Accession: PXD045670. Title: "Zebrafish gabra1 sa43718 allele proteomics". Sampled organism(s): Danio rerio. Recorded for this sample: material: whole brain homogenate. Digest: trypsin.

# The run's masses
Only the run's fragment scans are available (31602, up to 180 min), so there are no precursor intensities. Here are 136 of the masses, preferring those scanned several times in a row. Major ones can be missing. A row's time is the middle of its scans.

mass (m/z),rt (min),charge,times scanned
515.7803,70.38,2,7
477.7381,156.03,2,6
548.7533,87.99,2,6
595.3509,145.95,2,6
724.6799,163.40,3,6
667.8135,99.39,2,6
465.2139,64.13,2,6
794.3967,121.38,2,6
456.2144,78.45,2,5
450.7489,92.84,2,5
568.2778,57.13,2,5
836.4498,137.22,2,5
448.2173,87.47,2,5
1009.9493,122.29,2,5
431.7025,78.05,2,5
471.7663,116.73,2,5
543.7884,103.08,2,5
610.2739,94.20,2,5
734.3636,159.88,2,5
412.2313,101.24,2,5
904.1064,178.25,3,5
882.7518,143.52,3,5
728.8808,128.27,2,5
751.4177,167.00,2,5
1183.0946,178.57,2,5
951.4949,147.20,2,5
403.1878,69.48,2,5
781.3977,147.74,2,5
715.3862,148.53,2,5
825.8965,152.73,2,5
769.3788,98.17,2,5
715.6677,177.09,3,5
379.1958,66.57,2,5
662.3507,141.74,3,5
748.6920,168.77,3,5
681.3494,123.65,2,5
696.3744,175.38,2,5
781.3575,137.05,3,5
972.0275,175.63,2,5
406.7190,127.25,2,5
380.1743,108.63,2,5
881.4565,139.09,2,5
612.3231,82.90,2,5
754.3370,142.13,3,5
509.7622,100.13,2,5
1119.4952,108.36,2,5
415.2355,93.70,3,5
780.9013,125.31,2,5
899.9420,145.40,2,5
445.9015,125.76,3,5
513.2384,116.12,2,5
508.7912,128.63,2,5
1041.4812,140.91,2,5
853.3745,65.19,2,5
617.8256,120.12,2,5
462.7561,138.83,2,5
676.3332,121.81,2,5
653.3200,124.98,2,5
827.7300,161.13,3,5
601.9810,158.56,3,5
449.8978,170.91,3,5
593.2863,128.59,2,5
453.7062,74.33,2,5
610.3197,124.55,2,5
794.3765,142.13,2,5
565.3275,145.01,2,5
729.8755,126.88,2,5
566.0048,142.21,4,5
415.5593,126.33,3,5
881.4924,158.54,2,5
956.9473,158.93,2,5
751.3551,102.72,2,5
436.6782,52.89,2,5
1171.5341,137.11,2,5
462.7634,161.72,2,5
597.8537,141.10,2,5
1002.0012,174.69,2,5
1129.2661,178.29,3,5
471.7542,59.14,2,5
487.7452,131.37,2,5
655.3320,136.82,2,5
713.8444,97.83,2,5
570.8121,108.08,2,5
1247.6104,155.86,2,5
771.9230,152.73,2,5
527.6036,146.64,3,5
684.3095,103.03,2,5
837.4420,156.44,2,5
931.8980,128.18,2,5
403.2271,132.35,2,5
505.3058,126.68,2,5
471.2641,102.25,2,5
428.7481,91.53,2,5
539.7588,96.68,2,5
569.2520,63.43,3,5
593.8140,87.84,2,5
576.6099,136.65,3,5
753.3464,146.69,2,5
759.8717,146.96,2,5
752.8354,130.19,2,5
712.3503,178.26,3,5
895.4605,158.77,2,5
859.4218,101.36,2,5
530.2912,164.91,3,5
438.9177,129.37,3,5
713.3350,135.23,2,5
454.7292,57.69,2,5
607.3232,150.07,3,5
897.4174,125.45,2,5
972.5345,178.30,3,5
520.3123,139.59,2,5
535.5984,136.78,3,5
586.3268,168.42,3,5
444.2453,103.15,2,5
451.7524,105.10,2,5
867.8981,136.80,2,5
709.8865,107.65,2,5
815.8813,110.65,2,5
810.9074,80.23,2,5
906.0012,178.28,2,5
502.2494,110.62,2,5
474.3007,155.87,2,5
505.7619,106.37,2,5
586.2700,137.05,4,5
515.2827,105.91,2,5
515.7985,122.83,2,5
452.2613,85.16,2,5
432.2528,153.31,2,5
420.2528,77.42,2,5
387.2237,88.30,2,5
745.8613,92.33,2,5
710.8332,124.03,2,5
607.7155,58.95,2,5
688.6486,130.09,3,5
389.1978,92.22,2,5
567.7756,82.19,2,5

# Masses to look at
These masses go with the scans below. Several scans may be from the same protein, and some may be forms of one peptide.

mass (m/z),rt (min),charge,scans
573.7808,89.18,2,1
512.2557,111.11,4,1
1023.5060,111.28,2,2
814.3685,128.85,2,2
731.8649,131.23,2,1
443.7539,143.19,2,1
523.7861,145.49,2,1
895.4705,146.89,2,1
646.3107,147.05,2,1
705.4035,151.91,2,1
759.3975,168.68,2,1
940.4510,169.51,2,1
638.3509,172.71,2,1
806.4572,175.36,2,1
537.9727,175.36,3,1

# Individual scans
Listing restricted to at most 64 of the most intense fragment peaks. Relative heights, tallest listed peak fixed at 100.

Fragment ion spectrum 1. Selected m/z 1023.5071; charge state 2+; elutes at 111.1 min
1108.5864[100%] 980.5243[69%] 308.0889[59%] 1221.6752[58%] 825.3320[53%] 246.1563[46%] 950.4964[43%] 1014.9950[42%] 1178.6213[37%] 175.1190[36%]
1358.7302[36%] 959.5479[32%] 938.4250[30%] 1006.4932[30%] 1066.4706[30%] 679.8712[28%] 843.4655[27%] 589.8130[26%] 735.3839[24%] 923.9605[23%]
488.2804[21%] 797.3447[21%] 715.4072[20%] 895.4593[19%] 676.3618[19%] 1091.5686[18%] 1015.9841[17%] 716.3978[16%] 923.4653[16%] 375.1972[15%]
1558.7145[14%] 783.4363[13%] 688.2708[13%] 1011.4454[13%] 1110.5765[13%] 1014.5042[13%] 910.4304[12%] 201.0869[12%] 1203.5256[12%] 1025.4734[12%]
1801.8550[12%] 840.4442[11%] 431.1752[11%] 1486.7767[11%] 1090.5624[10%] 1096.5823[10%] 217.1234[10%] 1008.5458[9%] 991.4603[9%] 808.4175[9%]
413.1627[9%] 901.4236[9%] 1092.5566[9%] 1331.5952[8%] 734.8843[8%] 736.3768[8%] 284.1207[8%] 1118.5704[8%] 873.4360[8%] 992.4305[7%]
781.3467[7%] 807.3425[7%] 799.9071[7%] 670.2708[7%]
What it could be:
1. AETEEQHIQHQNILEAR	99%
Interpreted peaks:
- y1, 175.1190
- b2, 201.0869
- y2, 246.1563
- b3-H2O, 284.1207
- y3, 375.1972
- b4-H2O, 413.1627
- b4, 431.1752
- y4, 488.2804
- b6-H2O, 670.2708
- y11++, 679.8712
- b6, 688.2708
- y6, 715.4072
- y12-H2O++, 734.8843
- y12-NH3++, 735.3839
- a7, 797.3447
- y13-NH3++, 799.9071
- b7-H2O, 807.3425
- y13++, 808.4175
- b7, 825.3320
- y7, 843.4655
- y15++, 923.4653
- y15++ 13C, 923.9605
- b8, 938.4250
- y8, 980.5243
- precursor-H2O++, 1014.5042
- precursor-NH3++, 1014.9950
- b9, 1066.4706
- y9-H2O, 1090.5624
- y9-NH3, 1091.5686
- y9, 1108.5864
- b10, 1203.5256
- y10, 1221.6752
- b11, 1331.5952
- y11, 1358.7302
- y12, 1486.7767
- b13, 1558.7145

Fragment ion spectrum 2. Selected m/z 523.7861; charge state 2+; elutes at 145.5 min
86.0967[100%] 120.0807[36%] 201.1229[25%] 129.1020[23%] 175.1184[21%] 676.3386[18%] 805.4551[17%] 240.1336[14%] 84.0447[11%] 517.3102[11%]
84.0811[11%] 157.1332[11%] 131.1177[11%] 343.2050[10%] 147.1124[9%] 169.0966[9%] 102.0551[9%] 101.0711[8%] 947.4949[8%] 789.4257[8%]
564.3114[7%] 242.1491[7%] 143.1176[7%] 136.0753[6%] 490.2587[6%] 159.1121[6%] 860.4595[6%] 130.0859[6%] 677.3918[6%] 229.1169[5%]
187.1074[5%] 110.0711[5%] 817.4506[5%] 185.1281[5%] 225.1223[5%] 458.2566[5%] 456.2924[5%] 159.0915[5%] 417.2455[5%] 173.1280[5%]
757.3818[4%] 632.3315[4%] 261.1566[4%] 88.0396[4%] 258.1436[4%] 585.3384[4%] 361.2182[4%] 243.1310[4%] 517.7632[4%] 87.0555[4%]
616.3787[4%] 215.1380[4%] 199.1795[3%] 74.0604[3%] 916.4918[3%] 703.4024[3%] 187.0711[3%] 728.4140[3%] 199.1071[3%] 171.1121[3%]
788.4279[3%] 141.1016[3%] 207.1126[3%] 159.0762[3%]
What it could be:
1. VSALWESVR	99%
Interpreted peaks:
- immonium E-H2O, 84.0447
- immonium L/I, 86.0967
- immonium E, 102.0551
- immonium W, 159.0915
- a2, 159.1121
- b2-H2O, 169.0966
- y1, 175.1184
- b2, 187.1074
- b3-H2O, 240.1336
- b3, 258.1436
- y3-H2O, 343.2050
- y3, 361.2182
- y4, 490.2587
- y5, 676.3386
- y6, 789.4257
- y7, 860.4595
- y8, 947.4949
Probably mixed in: LQQLFLER (2+), giving b2 242.1491, y3 417.2455, y4 564.3114, y5 677.3918, y6 805.4551

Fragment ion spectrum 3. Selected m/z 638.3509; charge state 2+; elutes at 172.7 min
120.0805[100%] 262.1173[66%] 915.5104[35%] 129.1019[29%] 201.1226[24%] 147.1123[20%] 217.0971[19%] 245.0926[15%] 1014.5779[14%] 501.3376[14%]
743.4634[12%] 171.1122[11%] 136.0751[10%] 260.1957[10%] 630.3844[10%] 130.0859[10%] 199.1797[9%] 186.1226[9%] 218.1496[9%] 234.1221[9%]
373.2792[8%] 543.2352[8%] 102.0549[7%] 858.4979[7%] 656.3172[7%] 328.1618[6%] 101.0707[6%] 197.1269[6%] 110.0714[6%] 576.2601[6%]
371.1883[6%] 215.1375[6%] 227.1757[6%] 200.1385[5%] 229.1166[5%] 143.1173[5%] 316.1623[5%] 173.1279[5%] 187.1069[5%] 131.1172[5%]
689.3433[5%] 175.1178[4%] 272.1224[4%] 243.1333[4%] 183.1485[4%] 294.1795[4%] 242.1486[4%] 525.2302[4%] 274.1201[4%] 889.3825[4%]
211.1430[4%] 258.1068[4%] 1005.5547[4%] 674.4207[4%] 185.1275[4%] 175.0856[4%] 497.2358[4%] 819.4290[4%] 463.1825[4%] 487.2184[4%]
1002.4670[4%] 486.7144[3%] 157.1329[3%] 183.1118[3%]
What it could be:
1. FNVGDIEGALLK	99%
Interpreted peaks:
- immonium E, 102.0549
- immonium F, 120.0805
- y1-H2O, 129.1019
- y1-NH3, 130.0859
- y1, 147.1123
- int. AL-CO, 157.1329
- int. AL, 185.1275
- int. LL-CO, 199.1797
- int. DI-CO, 201.1226
- int. IE-CO, 215.1375
- int. LL, 227.1757
- int. DI, 229.1166
- a2, 234.1221
- int. GAL, 242.1486
- int. IE, 243.1333
- b2-NH3, 245.0926
- int. EGA, 258.1068
- y2, 260.1957
- b2, 262.1173
- int. VGD, 272.1224
- int. IEGA, 371.1883
- y3, 373.2792
- y5, 501.3376
- y6, 630.3844
- y7, 743.4634
- y8, 858.4979
- y9, 915.5104
- y10, 1014.5779

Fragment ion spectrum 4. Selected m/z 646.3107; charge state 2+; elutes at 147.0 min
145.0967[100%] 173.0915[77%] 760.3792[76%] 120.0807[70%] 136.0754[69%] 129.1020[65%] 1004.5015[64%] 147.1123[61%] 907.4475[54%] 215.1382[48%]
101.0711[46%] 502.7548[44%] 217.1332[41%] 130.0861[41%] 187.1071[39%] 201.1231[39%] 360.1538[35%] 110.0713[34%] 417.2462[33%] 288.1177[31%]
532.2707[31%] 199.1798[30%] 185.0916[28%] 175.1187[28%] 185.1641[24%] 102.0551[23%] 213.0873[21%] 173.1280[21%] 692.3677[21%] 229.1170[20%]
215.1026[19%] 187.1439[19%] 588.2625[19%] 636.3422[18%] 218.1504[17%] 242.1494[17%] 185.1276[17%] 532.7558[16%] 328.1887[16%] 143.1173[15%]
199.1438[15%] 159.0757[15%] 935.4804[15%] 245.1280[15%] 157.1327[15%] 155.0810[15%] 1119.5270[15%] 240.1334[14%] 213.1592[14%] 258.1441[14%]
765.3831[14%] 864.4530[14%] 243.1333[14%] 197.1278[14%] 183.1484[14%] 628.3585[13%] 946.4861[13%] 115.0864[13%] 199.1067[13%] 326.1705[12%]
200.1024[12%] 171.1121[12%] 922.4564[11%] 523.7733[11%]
What it could be:
1. TADPFDLDAQAK	99%
Interpreted peaks:
- immonium Q, 101.0711
- immonium F, 120.0807
- y1-H2O, 129.1020
- y1-NH3, 130.0861
- a2, 145.0967
- y1, 147.1123
- b2-H2O, 155.0810
- b2, 173.0915
- int. DP-CO, 185.0916
- int. AQ, 200.1024
- y2-NH3, 201.1231
- int. DP, 213.0873
- int. PF-CO, 217.1332
- y2, 218.1504
- int. DL, 229.1170
- int. PF, 245.1280
- b3, 288.1177
- int. DPF, 360.1538
- y4, 417.2462
- y9++, 502.7548
- y5, 532.2707
- int. PFDLD, 588.2625
- y7, 760.3792
- y8, 907.4475
- y9, 1004.5015
- y10, 1119.5270

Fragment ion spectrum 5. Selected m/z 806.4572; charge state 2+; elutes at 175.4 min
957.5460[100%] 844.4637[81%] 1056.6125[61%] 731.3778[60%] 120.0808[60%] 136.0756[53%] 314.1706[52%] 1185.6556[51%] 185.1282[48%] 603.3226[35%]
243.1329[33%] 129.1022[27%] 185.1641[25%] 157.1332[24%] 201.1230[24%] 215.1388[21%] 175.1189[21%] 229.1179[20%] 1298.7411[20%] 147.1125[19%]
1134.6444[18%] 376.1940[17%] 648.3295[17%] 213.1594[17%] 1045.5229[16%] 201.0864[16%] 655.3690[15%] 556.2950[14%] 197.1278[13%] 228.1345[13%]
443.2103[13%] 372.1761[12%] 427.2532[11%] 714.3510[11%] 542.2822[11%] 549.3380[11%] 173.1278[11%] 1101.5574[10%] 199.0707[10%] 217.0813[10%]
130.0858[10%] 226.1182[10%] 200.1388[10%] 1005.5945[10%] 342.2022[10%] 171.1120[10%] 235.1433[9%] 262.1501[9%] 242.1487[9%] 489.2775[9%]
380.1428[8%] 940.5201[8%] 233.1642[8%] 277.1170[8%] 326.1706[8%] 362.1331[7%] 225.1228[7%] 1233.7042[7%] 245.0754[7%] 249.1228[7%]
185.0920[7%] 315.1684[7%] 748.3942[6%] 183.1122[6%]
What it could be:
1. LAELEVLLQNLNSR	99%
Interpreted peaks:
- a2, 157.1332
- y1, 175.1189
- b2, 185.1282
- int. VL-CO, 185.1641
- int. NL-CO, 200.1388
- int. AE, 201.0864
- int. EV-CO, 201.1230
- int. VL, 213.1594
- int. EL-CO, 215.1388
- int. EL-H2O, 225.1228
- int. NL, 228.1345
- int. EV, 229.1179
- int. LQ, 242.1487
- int. EL, 243.1329
- y2, 262.1501
- b3, 314.1706
- int. LNS, 315.1684
- int. LEV, 342.2022
- int. ELE, 372.1761
- y3, 376.1940
- b4, 427.2532
- int. AELE, 443.2103
- y4, 489.2775
- b5, 556.2950
- y5, 603.3226
- b6, 655.3690
- y6-NH3, 714.3510
- y6, 731.3778
- y7, 844.4637
- y8-NH3, 940.5201
- y8, 957.5460
- y9, 1056.6125
- y10, 1185.6556
- y11, 1298.7411

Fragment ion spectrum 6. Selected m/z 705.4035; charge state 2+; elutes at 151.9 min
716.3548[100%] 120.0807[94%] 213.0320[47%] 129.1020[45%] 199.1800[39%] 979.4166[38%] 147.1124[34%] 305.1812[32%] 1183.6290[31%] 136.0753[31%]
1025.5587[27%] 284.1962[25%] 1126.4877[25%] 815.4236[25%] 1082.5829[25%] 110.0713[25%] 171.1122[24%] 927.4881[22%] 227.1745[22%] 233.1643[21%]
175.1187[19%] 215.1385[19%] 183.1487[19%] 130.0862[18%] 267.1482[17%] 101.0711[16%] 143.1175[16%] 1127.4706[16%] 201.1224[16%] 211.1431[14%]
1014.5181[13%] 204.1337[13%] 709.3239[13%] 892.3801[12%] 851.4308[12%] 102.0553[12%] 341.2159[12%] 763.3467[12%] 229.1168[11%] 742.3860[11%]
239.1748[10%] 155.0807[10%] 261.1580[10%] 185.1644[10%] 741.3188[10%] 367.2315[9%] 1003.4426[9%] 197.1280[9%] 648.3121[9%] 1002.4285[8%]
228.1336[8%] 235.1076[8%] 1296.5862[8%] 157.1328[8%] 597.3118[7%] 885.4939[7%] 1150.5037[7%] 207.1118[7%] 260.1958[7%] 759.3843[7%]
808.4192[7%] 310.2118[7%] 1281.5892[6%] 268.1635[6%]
What it could be:
1. ILTGPIVPEEVSR	99%
Interpreted peaks:
- immonium E, 102.0553
- y1, 175.1187
- a2, 199.1800
- b2, 227.1745
- int. GPI, 268.1635
- b3-H2O, 310.2118
- b4-H2O, 367.2315
- y6, 716.3548
- y7, 815.4236
- y9, 1025.5587
- y10, 1082.5829
- y11, 1183.6290
Probably mixed in: IGIFSEDEDVTGK (2+), giving y1 147.1124, b2 171.1122, y2 204.1337, b3 284.1962, y3 305.1812, y7 763.3467, y9 979.4166, y10 1126.4877, y12 1296.5862

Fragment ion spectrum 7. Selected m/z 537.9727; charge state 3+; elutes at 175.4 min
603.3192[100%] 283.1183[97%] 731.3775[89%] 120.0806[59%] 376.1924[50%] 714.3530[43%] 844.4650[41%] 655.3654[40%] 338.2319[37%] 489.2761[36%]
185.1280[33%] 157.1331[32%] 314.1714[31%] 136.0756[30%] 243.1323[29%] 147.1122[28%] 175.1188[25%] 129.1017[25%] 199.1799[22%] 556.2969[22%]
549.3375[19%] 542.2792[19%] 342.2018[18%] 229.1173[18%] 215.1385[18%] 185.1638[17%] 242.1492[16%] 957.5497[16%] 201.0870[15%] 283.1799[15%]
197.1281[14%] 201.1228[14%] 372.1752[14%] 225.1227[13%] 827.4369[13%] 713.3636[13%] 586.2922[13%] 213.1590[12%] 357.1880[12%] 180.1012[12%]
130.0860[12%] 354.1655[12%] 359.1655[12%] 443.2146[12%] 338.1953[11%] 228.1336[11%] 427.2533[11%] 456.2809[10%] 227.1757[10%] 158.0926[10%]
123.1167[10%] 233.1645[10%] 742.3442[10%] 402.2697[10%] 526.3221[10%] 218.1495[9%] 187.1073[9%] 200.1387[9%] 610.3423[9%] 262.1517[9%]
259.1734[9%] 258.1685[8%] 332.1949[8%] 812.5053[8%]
The same neutral mass as scan 5, in a different charge state and at about the same time. Recurring here: that scan's y1, y2, y3, y4, y5, y6, y7 and y8.
What it could be:
1. LAELEVLLQNLNSR	99%
Interpreted peaks:
- a2, 157.1331
- y1-NH3, 158.0926
- y1, 175.1188
- b2, 185.1280
- int. VL-CO, 185.1638
- int. LL-CO, 199.1799
- int. NL-CO, 200.1387
- int. AE, 201.0870
- int. EV-CO, 201.1228
- int. VL, 213.1590
- int. EL-CO, 215.1385
- int. EL-H2O, 225.1227
- int. LL, 227.1757
- int. NL, 228.1336
- int. EV, 229.1173
- int. LQ, 242.1492
- int. EL, 243.1323
- y2, 262.1517
- b3, 314.1714
- int. LEV, 342.2018
- int. ELE-H2O, 354.1655
- y6-H2O++, 357.1880
- y3-NH3, 359.1655
- int. ELE, 372.1752
- y3, 376.1924
- b4, 427.2533
- int. AELE, 443.2146
- y4, 489.2761
- b5, 556.2969
- y5-NH3, 586.2922
- y5, 603.3192
- b6, 655.3654
- y6-H2O, 713.3636
- y6-NH3, 714.3530
- y6, 731.3775
- y7-NH3, 827.4369
- y7, 844.4650
- y8, 957.5497

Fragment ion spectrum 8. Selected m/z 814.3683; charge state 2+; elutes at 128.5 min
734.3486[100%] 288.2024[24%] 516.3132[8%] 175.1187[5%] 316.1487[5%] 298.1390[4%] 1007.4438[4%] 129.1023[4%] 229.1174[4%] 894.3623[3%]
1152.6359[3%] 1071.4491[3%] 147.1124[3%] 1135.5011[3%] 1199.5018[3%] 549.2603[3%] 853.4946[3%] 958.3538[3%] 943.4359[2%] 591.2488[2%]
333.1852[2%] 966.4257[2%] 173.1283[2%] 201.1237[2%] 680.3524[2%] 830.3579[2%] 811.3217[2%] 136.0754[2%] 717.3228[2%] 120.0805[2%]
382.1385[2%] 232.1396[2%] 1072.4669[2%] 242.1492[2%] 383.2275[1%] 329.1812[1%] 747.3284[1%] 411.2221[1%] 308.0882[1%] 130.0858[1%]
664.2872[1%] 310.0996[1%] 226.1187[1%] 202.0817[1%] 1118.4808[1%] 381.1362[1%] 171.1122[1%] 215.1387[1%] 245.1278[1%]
What it could be:
1. IDSIQLM(ox)M(ox)DSETGR	99%
Interpreted peaks:
- y1, 175.1187
- a2, 201.1237
- b2, 229.1174
- y2, 232.1396
- b3-H2O, 298.1390
- b3, 316.1487
- y3, 333.1852
- b4-H2O, 411.2221
- y5, 549.2603
- y10-H2O++, 591.2488
- y6, 664.2872
- y7-CH4SO, 747.3284
- y7, 811.3217
- y8-CH4SO, 894.3623
- y8, 958.3538
- y9-CH4SO, 1007.4438
- y9, 1071.4491
- y10-CH4SO, 1135.5011
- y10, 1199.5018

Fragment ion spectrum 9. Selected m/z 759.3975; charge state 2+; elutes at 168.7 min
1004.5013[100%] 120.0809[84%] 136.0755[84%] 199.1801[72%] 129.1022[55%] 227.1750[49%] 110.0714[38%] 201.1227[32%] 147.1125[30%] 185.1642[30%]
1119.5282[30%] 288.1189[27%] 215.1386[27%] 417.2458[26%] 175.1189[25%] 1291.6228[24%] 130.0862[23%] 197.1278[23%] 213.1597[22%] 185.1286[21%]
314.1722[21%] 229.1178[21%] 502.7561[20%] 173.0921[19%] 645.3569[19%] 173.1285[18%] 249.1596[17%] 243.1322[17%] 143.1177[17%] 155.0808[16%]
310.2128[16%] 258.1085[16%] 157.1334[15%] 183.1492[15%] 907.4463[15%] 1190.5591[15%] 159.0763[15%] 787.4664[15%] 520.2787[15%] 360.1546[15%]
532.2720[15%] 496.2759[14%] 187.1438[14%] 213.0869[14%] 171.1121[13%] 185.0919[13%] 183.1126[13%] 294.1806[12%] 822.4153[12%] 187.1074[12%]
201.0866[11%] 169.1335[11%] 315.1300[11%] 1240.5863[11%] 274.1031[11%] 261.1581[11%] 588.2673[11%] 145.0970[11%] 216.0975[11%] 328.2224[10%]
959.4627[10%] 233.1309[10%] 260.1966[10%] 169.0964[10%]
Compared with scan 4, the neutral mass is about 226.17 Da heavier. Recurring here: scan 4's y1, y4, y5, y8, y9, y9++ and y10.
What it could be:
1. LLTADPFDLDAQAK	99%
Interpreted peaks:
- immonium F, 120.0809
- y1-H2O, 129.1022
- y1-NH3, 130.0862
- int. TA-CO, 145.0970
- y1, 147.1125
- int. TA-H2O, 155.0808
- int. TA, 173.0921
- int. DP-CO, 185.0919
- int. LT-CO, 187.1438
- int. LT-H2O, 197.1278
- a2, 199.1801
- y2-NH3, 201.1227
- int. DP, 213.0869
- int. LT, 215.1386
- b2, 227.1750
- int. DL, 229.1178
- int. TAD, 288.1189
- b3-H2O, 310.2128
- int. DAQ, 315.1300
- b3, 328.2224
- int. DPF, 360.1546
- y4, 417.2458
- b5-H2O, 496.2759
- y9++, 502.7561
- y5, 532.2720
- int. PFDLD, 588.2673
- y6, 645.3569
- y8, 907.4463
- y9, 1004.5013
- y10, 1119.5282
- y11, 1190.5591
- y12, 1291.6228

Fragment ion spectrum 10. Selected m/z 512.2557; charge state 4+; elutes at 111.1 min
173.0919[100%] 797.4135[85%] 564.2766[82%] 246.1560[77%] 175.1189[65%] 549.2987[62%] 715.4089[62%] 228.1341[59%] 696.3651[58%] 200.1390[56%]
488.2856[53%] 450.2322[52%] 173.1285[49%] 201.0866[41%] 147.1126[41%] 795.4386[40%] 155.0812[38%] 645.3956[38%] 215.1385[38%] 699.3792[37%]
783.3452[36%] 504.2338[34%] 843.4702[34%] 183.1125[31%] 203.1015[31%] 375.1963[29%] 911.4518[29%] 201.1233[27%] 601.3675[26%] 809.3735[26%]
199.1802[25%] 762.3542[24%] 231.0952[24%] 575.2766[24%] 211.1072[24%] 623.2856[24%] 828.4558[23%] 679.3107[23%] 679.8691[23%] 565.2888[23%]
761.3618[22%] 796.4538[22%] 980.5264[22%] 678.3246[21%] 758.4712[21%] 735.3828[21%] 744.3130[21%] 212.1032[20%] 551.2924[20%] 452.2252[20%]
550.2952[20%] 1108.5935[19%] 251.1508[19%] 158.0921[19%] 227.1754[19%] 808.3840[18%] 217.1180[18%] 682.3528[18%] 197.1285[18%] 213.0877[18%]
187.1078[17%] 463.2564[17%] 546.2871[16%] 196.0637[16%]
Same neutral mass as scan 1, in a different charge state and at about the same time. Recurring here: scan 1's y2, y3, y4, y6, y7, y8, y9 and y11++.
What it could be:
1. AETEEQHIQHQNILEAR	99%
Interpreted peaks:
- y1-NH3, 158.0921
- a2, 173.0919
- y1, 175.1189
- b2, 201.0866
- y2, 246.1560
- y3, 375.1963
- y4, 488.2856
- y9-NH3++, 546.2871
- y5, 601.3675
- y11++, 679.8691
- y6, 715.4089
- y12-NH3++, 735.3828
- y7, 843.4702
- y8, 980.5264
- y9, 1108.5935
Probably mixed in: LNTFVTSSR (2+), giving b2 228.1341, y4 450.2322, y5 549.2987, y6 696.3651, y7 797.4135, y8 911.4518

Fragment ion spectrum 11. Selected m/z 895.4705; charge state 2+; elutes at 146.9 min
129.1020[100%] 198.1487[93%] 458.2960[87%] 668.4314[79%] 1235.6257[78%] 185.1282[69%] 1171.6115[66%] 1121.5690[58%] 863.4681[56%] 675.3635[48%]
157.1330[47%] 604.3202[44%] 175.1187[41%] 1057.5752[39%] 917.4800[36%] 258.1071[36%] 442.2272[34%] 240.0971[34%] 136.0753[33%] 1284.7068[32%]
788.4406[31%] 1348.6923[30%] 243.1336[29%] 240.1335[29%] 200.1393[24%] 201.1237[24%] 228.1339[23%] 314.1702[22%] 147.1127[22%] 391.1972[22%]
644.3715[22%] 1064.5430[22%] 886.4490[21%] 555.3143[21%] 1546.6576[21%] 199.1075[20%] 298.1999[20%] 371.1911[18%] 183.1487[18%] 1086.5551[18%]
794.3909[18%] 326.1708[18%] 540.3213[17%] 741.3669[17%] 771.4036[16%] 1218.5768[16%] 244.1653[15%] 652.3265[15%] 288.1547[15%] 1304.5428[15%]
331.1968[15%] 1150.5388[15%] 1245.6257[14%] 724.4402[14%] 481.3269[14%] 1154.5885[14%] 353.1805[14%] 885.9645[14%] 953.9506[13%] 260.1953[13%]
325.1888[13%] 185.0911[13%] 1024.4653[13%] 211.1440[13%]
What it could be:
1. ALEQLNGFELAGRPM(ox)K	99%
Interpreted peaks:
- y1-H2O, 129.1020
- y1, 147.1127
- a2, 157.1330
- b2, 185.1282
- b3, 314.1702
- int. LEQ-H2O, 353.1805
- int. LEQ, 371.1911
- y3, 391.1972
- b4, 442.2272
- y5-CH4SO, 540.3213
- b5, 555.3143
- y5, 604.3202
- b6-NH3, 652.3265
- y6, 675.3635
- y7-CH4SO, 724.4402
- y7-NH3, 771.4036
- y7, 788.4406
- y14-H2O++, 794.3909
- precursor-CH4SO++, 863.4681
- precursor-H2O++, 886.4490
- y8, 917.4800
- y10-CH4SO, 1057.5752
- y9, 1064.5430
- y10, 1121.5690
- y11-CH4SO, 1171.6115
- y11-NH3, 1218.5768
- y11, 1235.6257
- y12-CH4SO, 1284.7068
- y12, 1348.6923

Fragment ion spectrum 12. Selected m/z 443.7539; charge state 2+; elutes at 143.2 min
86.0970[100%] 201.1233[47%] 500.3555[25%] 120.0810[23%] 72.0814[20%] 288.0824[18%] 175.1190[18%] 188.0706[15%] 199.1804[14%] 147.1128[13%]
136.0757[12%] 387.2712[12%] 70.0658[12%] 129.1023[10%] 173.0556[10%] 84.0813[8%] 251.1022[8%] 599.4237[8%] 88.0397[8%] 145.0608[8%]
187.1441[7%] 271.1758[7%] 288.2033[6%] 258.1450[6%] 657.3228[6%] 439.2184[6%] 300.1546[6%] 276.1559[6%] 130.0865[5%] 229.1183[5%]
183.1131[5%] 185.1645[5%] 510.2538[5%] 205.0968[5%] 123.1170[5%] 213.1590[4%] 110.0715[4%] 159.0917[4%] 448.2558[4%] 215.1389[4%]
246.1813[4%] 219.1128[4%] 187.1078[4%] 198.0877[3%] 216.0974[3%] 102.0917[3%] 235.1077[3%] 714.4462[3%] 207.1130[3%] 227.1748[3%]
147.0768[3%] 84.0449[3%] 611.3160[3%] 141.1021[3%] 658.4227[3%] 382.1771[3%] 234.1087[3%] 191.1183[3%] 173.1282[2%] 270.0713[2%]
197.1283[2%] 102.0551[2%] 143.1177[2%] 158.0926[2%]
What it could be:
1. DGDVLVLR	99%
Interpreted peaks:
- immonium V, 72.0814
- immonium L/I, 86.0970
- a1, 88.0397
- a2, 145.0608
- y1-NH3, 158.0926
- b2, 173.0556
- y1, 175.1190
- int. VL-CO, 185.1645
- int. VL, 213.1590
- b3-H2O, 270.0713
- y2-NH3, 271.1758
- b3, 288.0824
- y2, 288.2033
- y3, 387.2712
- y4, 500.3555
- y5, 599.4237
- y6, 714.4462

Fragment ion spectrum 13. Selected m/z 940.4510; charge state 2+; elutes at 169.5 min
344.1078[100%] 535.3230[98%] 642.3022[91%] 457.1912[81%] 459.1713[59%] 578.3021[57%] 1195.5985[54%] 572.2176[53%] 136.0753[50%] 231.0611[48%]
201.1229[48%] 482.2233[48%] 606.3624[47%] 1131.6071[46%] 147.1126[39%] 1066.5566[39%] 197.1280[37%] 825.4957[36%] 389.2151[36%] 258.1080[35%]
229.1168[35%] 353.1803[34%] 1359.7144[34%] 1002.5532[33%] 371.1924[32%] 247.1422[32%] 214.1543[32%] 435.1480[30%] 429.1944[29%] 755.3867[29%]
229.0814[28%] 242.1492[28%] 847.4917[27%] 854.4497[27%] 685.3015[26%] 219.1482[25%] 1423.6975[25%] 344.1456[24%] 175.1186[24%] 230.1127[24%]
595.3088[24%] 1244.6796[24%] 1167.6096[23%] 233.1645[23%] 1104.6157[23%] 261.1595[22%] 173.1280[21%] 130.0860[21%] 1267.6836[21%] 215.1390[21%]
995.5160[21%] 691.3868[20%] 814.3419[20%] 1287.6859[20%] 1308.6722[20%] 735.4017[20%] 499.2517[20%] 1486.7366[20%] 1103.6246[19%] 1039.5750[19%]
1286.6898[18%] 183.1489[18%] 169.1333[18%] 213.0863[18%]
What it could be:
1. (ac)-ADDLDIEAM(ox)LEAPYKK	99%
Interpreted peaks:
- y1-NH3, 130.0860
- immonium Y, 136.0753
- y1, 147.1126
- b2, 229.0814
- b3, 344.1078
- int. DDL, 344.1456
- int. PYK, 389.2151
- a4, 429.1944
- b4, 457.1912
- int. DDLD, 459.1713
- y4, 535.3230
- b5, 572.2176
- y5, 606.3624
- b6, 685.3015
- y6, 735.4017
- b7, 814.3419
- y8, 995.5160
- y9-CH4SO, 1002.5532
- y9, 1066.5566
- y10-CH4SO, 1131.6071
- y10, 1195.5985
- y11-CH4SO, 1244.6796
- y11, 1308.6722
- y12-CH4SO, 1359.7144
- y12, 1423.6975

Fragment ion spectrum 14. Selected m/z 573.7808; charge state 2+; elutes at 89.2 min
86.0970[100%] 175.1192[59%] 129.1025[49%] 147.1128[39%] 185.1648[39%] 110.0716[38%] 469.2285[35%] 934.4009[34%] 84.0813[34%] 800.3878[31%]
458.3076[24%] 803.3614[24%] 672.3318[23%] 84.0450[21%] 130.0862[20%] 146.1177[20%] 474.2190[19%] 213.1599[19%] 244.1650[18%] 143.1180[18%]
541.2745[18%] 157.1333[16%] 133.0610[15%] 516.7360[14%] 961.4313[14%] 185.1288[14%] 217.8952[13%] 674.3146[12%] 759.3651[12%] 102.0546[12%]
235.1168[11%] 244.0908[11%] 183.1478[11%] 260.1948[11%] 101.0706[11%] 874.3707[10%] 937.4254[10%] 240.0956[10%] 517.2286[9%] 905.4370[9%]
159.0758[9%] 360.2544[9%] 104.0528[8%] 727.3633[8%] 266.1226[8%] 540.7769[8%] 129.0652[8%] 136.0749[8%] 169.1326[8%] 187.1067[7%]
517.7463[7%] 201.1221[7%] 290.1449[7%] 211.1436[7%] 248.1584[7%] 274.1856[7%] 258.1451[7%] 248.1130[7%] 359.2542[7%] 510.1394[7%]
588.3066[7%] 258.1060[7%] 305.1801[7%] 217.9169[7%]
What it could be:
1. VLMEQQQDR	99%
Interpreted peaks:
- immonium E-H2O, 84.0450
- immonium L/I, 86.0970
- immonium Q, 101.0706
- immonium E, 102.0546
- immonium M, 104.0528
- y1, 175.1192
- a2, 185.1648
- b2, 213.1599
- y2, 290.1449
- y5, 674.3146
- y6, 803.3614
- y7, 934.4009

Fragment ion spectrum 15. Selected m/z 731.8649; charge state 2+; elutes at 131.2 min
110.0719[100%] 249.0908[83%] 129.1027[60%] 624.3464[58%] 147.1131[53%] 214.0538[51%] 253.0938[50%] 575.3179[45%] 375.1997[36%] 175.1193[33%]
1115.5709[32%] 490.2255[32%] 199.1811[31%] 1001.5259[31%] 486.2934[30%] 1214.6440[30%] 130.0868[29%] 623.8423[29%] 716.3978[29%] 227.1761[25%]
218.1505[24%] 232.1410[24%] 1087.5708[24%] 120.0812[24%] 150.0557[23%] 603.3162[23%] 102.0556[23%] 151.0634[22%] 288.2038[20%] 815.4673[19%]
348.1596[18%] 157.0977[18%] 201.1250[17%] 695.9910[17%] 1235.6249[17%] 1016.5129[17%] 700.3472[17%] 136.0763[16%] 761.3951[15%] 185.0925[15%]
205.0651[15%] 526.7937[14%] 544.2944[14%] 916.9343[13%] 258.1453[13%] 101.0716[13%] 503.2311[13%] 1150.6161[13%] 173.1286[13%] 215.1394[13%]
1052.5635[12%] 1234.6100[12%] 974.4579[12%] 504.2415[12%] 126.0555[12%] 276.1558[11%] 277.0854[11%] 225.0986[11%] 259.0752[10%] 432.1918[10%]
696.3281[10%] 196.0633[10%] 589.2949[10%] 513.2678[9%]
What it could be:
1. TM(ox)VNGEVLLDGGNK	99%
Interpreted peaks:
- immonium E, 102.0556
- y1-H2O, 129.1027
- y1-NH3, 130.0868
- y1, 147.1131
- b2-CH4SO, 185.0925
- b2, 249.0908
- b3, 348.1596
- y4, 375.1997
- y5, 490.2255
- y6, 603.3162
- y7, 716.3978
- y8, 815.4673
- y10, 1001.5259
- y11, 1115.5709
- y12, 1214.6440

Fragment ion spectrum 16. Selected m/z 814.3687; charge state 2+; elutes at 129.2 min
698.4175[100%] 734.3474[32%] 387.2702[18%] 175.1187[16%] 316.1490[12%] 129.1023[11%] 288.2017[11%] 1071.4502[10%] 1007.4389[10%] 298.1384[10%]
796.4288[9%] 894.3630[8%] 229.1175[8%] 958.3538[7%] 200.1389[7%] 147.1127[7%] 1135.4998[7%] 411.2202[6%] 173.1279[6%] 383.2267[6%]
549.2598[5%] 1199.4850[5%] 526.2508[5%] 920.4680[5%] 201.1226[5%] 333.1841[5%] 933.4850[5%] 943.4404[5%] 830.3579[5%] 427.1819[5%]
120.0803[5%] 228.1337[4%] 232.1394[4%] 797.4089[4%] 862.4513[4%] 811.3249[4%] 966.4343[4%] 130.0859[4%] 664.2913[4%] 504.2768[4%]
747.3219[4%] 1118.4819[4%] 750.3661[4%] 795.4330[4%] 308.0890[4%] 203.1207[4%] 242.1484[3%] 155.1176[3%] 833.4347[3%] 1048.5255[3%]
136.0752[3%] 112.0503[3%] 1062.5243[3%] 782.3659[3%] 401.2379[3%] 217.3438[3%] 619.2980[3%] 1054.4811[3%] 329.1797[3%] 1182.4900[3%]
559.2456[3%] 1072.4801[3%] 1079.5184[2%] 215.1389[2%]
Same precursor as scan 8. Recurring here: scan 8's y2, y3, y5, y6, y7, y8, y9 and y10.
What it could be:
1. IDSIQLM(ox)M(ox)DSETGR	99%
Interpreted peaks:
- y1, 175.1187
- a2, 201.1226
- b2, 229.1175
- y2, 232.1394
- b3-H2O, 298.1384
- b3, 316.1490
- int. SIQ, 329.1797
- y3, 333.1841
- b4-H2O, 411.2202
- y5, 549.2598
- y6, 664.2913
- y7-CH4SO, 747.3219
- precursor-CH4SO++, 782.3659
- y7, 811.3249
- y8-CH4SO, 894.3630
- y8, 958.3538
- y9-CH4SO, 1007.4389
- y9, 1071.4502
- y10-CH4SO, 1135.4998
- y10-NH3, 1182.4900
- y10, 1199.4850

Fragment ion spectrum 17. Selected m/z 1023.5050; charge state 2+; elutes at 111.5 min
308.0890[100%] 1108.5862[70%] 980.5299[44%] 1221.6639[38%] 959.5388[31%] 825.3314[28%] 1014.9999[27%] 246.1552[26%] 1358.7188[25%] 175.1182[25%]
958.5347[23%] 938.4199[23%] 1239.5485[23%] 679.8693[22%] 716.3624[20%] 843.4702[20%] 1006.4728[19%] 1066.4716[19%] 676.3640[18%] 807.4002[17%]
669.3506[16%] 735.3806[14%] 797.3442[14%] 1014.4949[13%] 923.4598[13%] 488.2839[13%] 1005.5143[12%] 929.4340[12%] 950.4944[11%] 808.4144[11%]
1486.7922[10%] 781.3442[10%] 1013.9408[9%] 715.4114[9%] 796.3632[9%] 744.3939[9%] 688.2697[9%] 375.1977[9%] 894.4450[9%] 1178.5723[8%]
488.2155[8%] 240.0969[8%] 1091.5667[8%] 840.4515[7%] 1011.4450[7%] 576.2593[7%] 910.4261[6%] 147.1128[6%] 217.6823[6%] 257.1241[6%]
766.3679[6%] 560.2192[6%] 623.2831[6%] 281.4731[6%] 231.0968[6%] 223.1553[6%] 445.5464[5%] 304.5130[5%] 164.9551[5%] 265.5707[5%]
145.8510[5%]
The same neutral mass as scan 10, at another charge and at about the same time. Recurring here: that scan's y2, y3, y4, y6, y7, y8, y9 and y11++.
What it could be:
1. AETEEQHIQHQNILEAR	99%
Interpreted peaks:
- y1, 175.1182
- int. ET, 231.0968
- y2, 246.1552
- y3, 375.1977
- y4, 488.2839
- b5, 560.2192
- y11++, 679.8693
- b6, 688.2697
- y6, 715.4114
- y12-NH3++, 735.3806
- a7, 797.3442
- y13++, 808.4144
- b7, 825.3314
- y7, 843.4702
- a8, 910.4261
- y15++, 923.4598
- b8, 938.4199
- y8, 980.5299
- precursor-H2O++, 1014.4949
- precursor-NH3++, 1014.9999
- b9, 1066.4716
- y9-NH3, 1091.5667
- y9, 1108.5862
- y10, 1221.6639
- y11, 1358.7188
- y12, 1486.7922

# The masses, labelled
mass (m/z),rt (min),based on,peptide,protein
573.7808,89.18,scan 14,VLMEQQQDR,ddi2
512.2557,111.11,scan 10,AETEEQHIQHQNILEAR,sun1b
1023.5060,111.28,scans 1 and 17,AETEEQHIQHQNILEAR,sun1b
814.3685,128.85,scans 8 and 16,IDSIQLM(ox)M(ox)DSETGR,rbm39a
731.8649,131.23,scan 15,TM(ox)VNGEVLLDGGNK,agrn
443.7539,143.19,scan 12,DGDVLVLR,ddi2
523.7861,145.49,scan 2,VSALWESVR,sun1b
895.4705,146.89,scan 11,ALEQLNGFELAGRPM(ox)K,rbm39a
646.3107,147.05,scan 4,TADPFDLDAQAK,ddi2
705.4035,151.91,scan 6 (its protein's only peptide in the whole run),ILTGPIVPEEVSR,chd9 (rests on one peptide)
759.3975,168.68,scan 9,LLTADPFDLDAQAK,ddi2
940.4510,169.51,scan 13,(ac)-ADDLDIEAM(ox)LEAPYKK,rbm39a
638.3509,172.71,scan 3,FNVGDIEGALLK,agrn
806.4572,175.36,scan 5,LAELEVLLQNLNSR,sun1b
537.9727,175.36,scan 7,LAELEVLLQNLNSR,sun1b

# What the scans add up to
- Scans 1, 2, 5, 7, 10 and 17: 3 peptides of SUN domain-containing protein 1 (sun1b, E7EZV6). These scans cover residues 553-561 and 621-651 of its 997 residues.
- Scans 3 and 15: 2 peptides of Agrin (agrn, A0A8M9PKT2). These scans cover residues 78-91 and 1211-1222 of its 2056 residues.
- Scans 4, 9, 12 and 14: 4 peptides of Protein DDI1 homolog 2 (ddi2, Q6TH22). These scans cover residues 68-75, 184-192 and 202-215 of its 411 residues.
- Scans 8, 11, 13 and 16: 3 peptides of RNA-binding motif protein 39a (rbm39a, Q803H1). These scans cover residues 2-17, 272-285 and 303-318 of its 523 residues.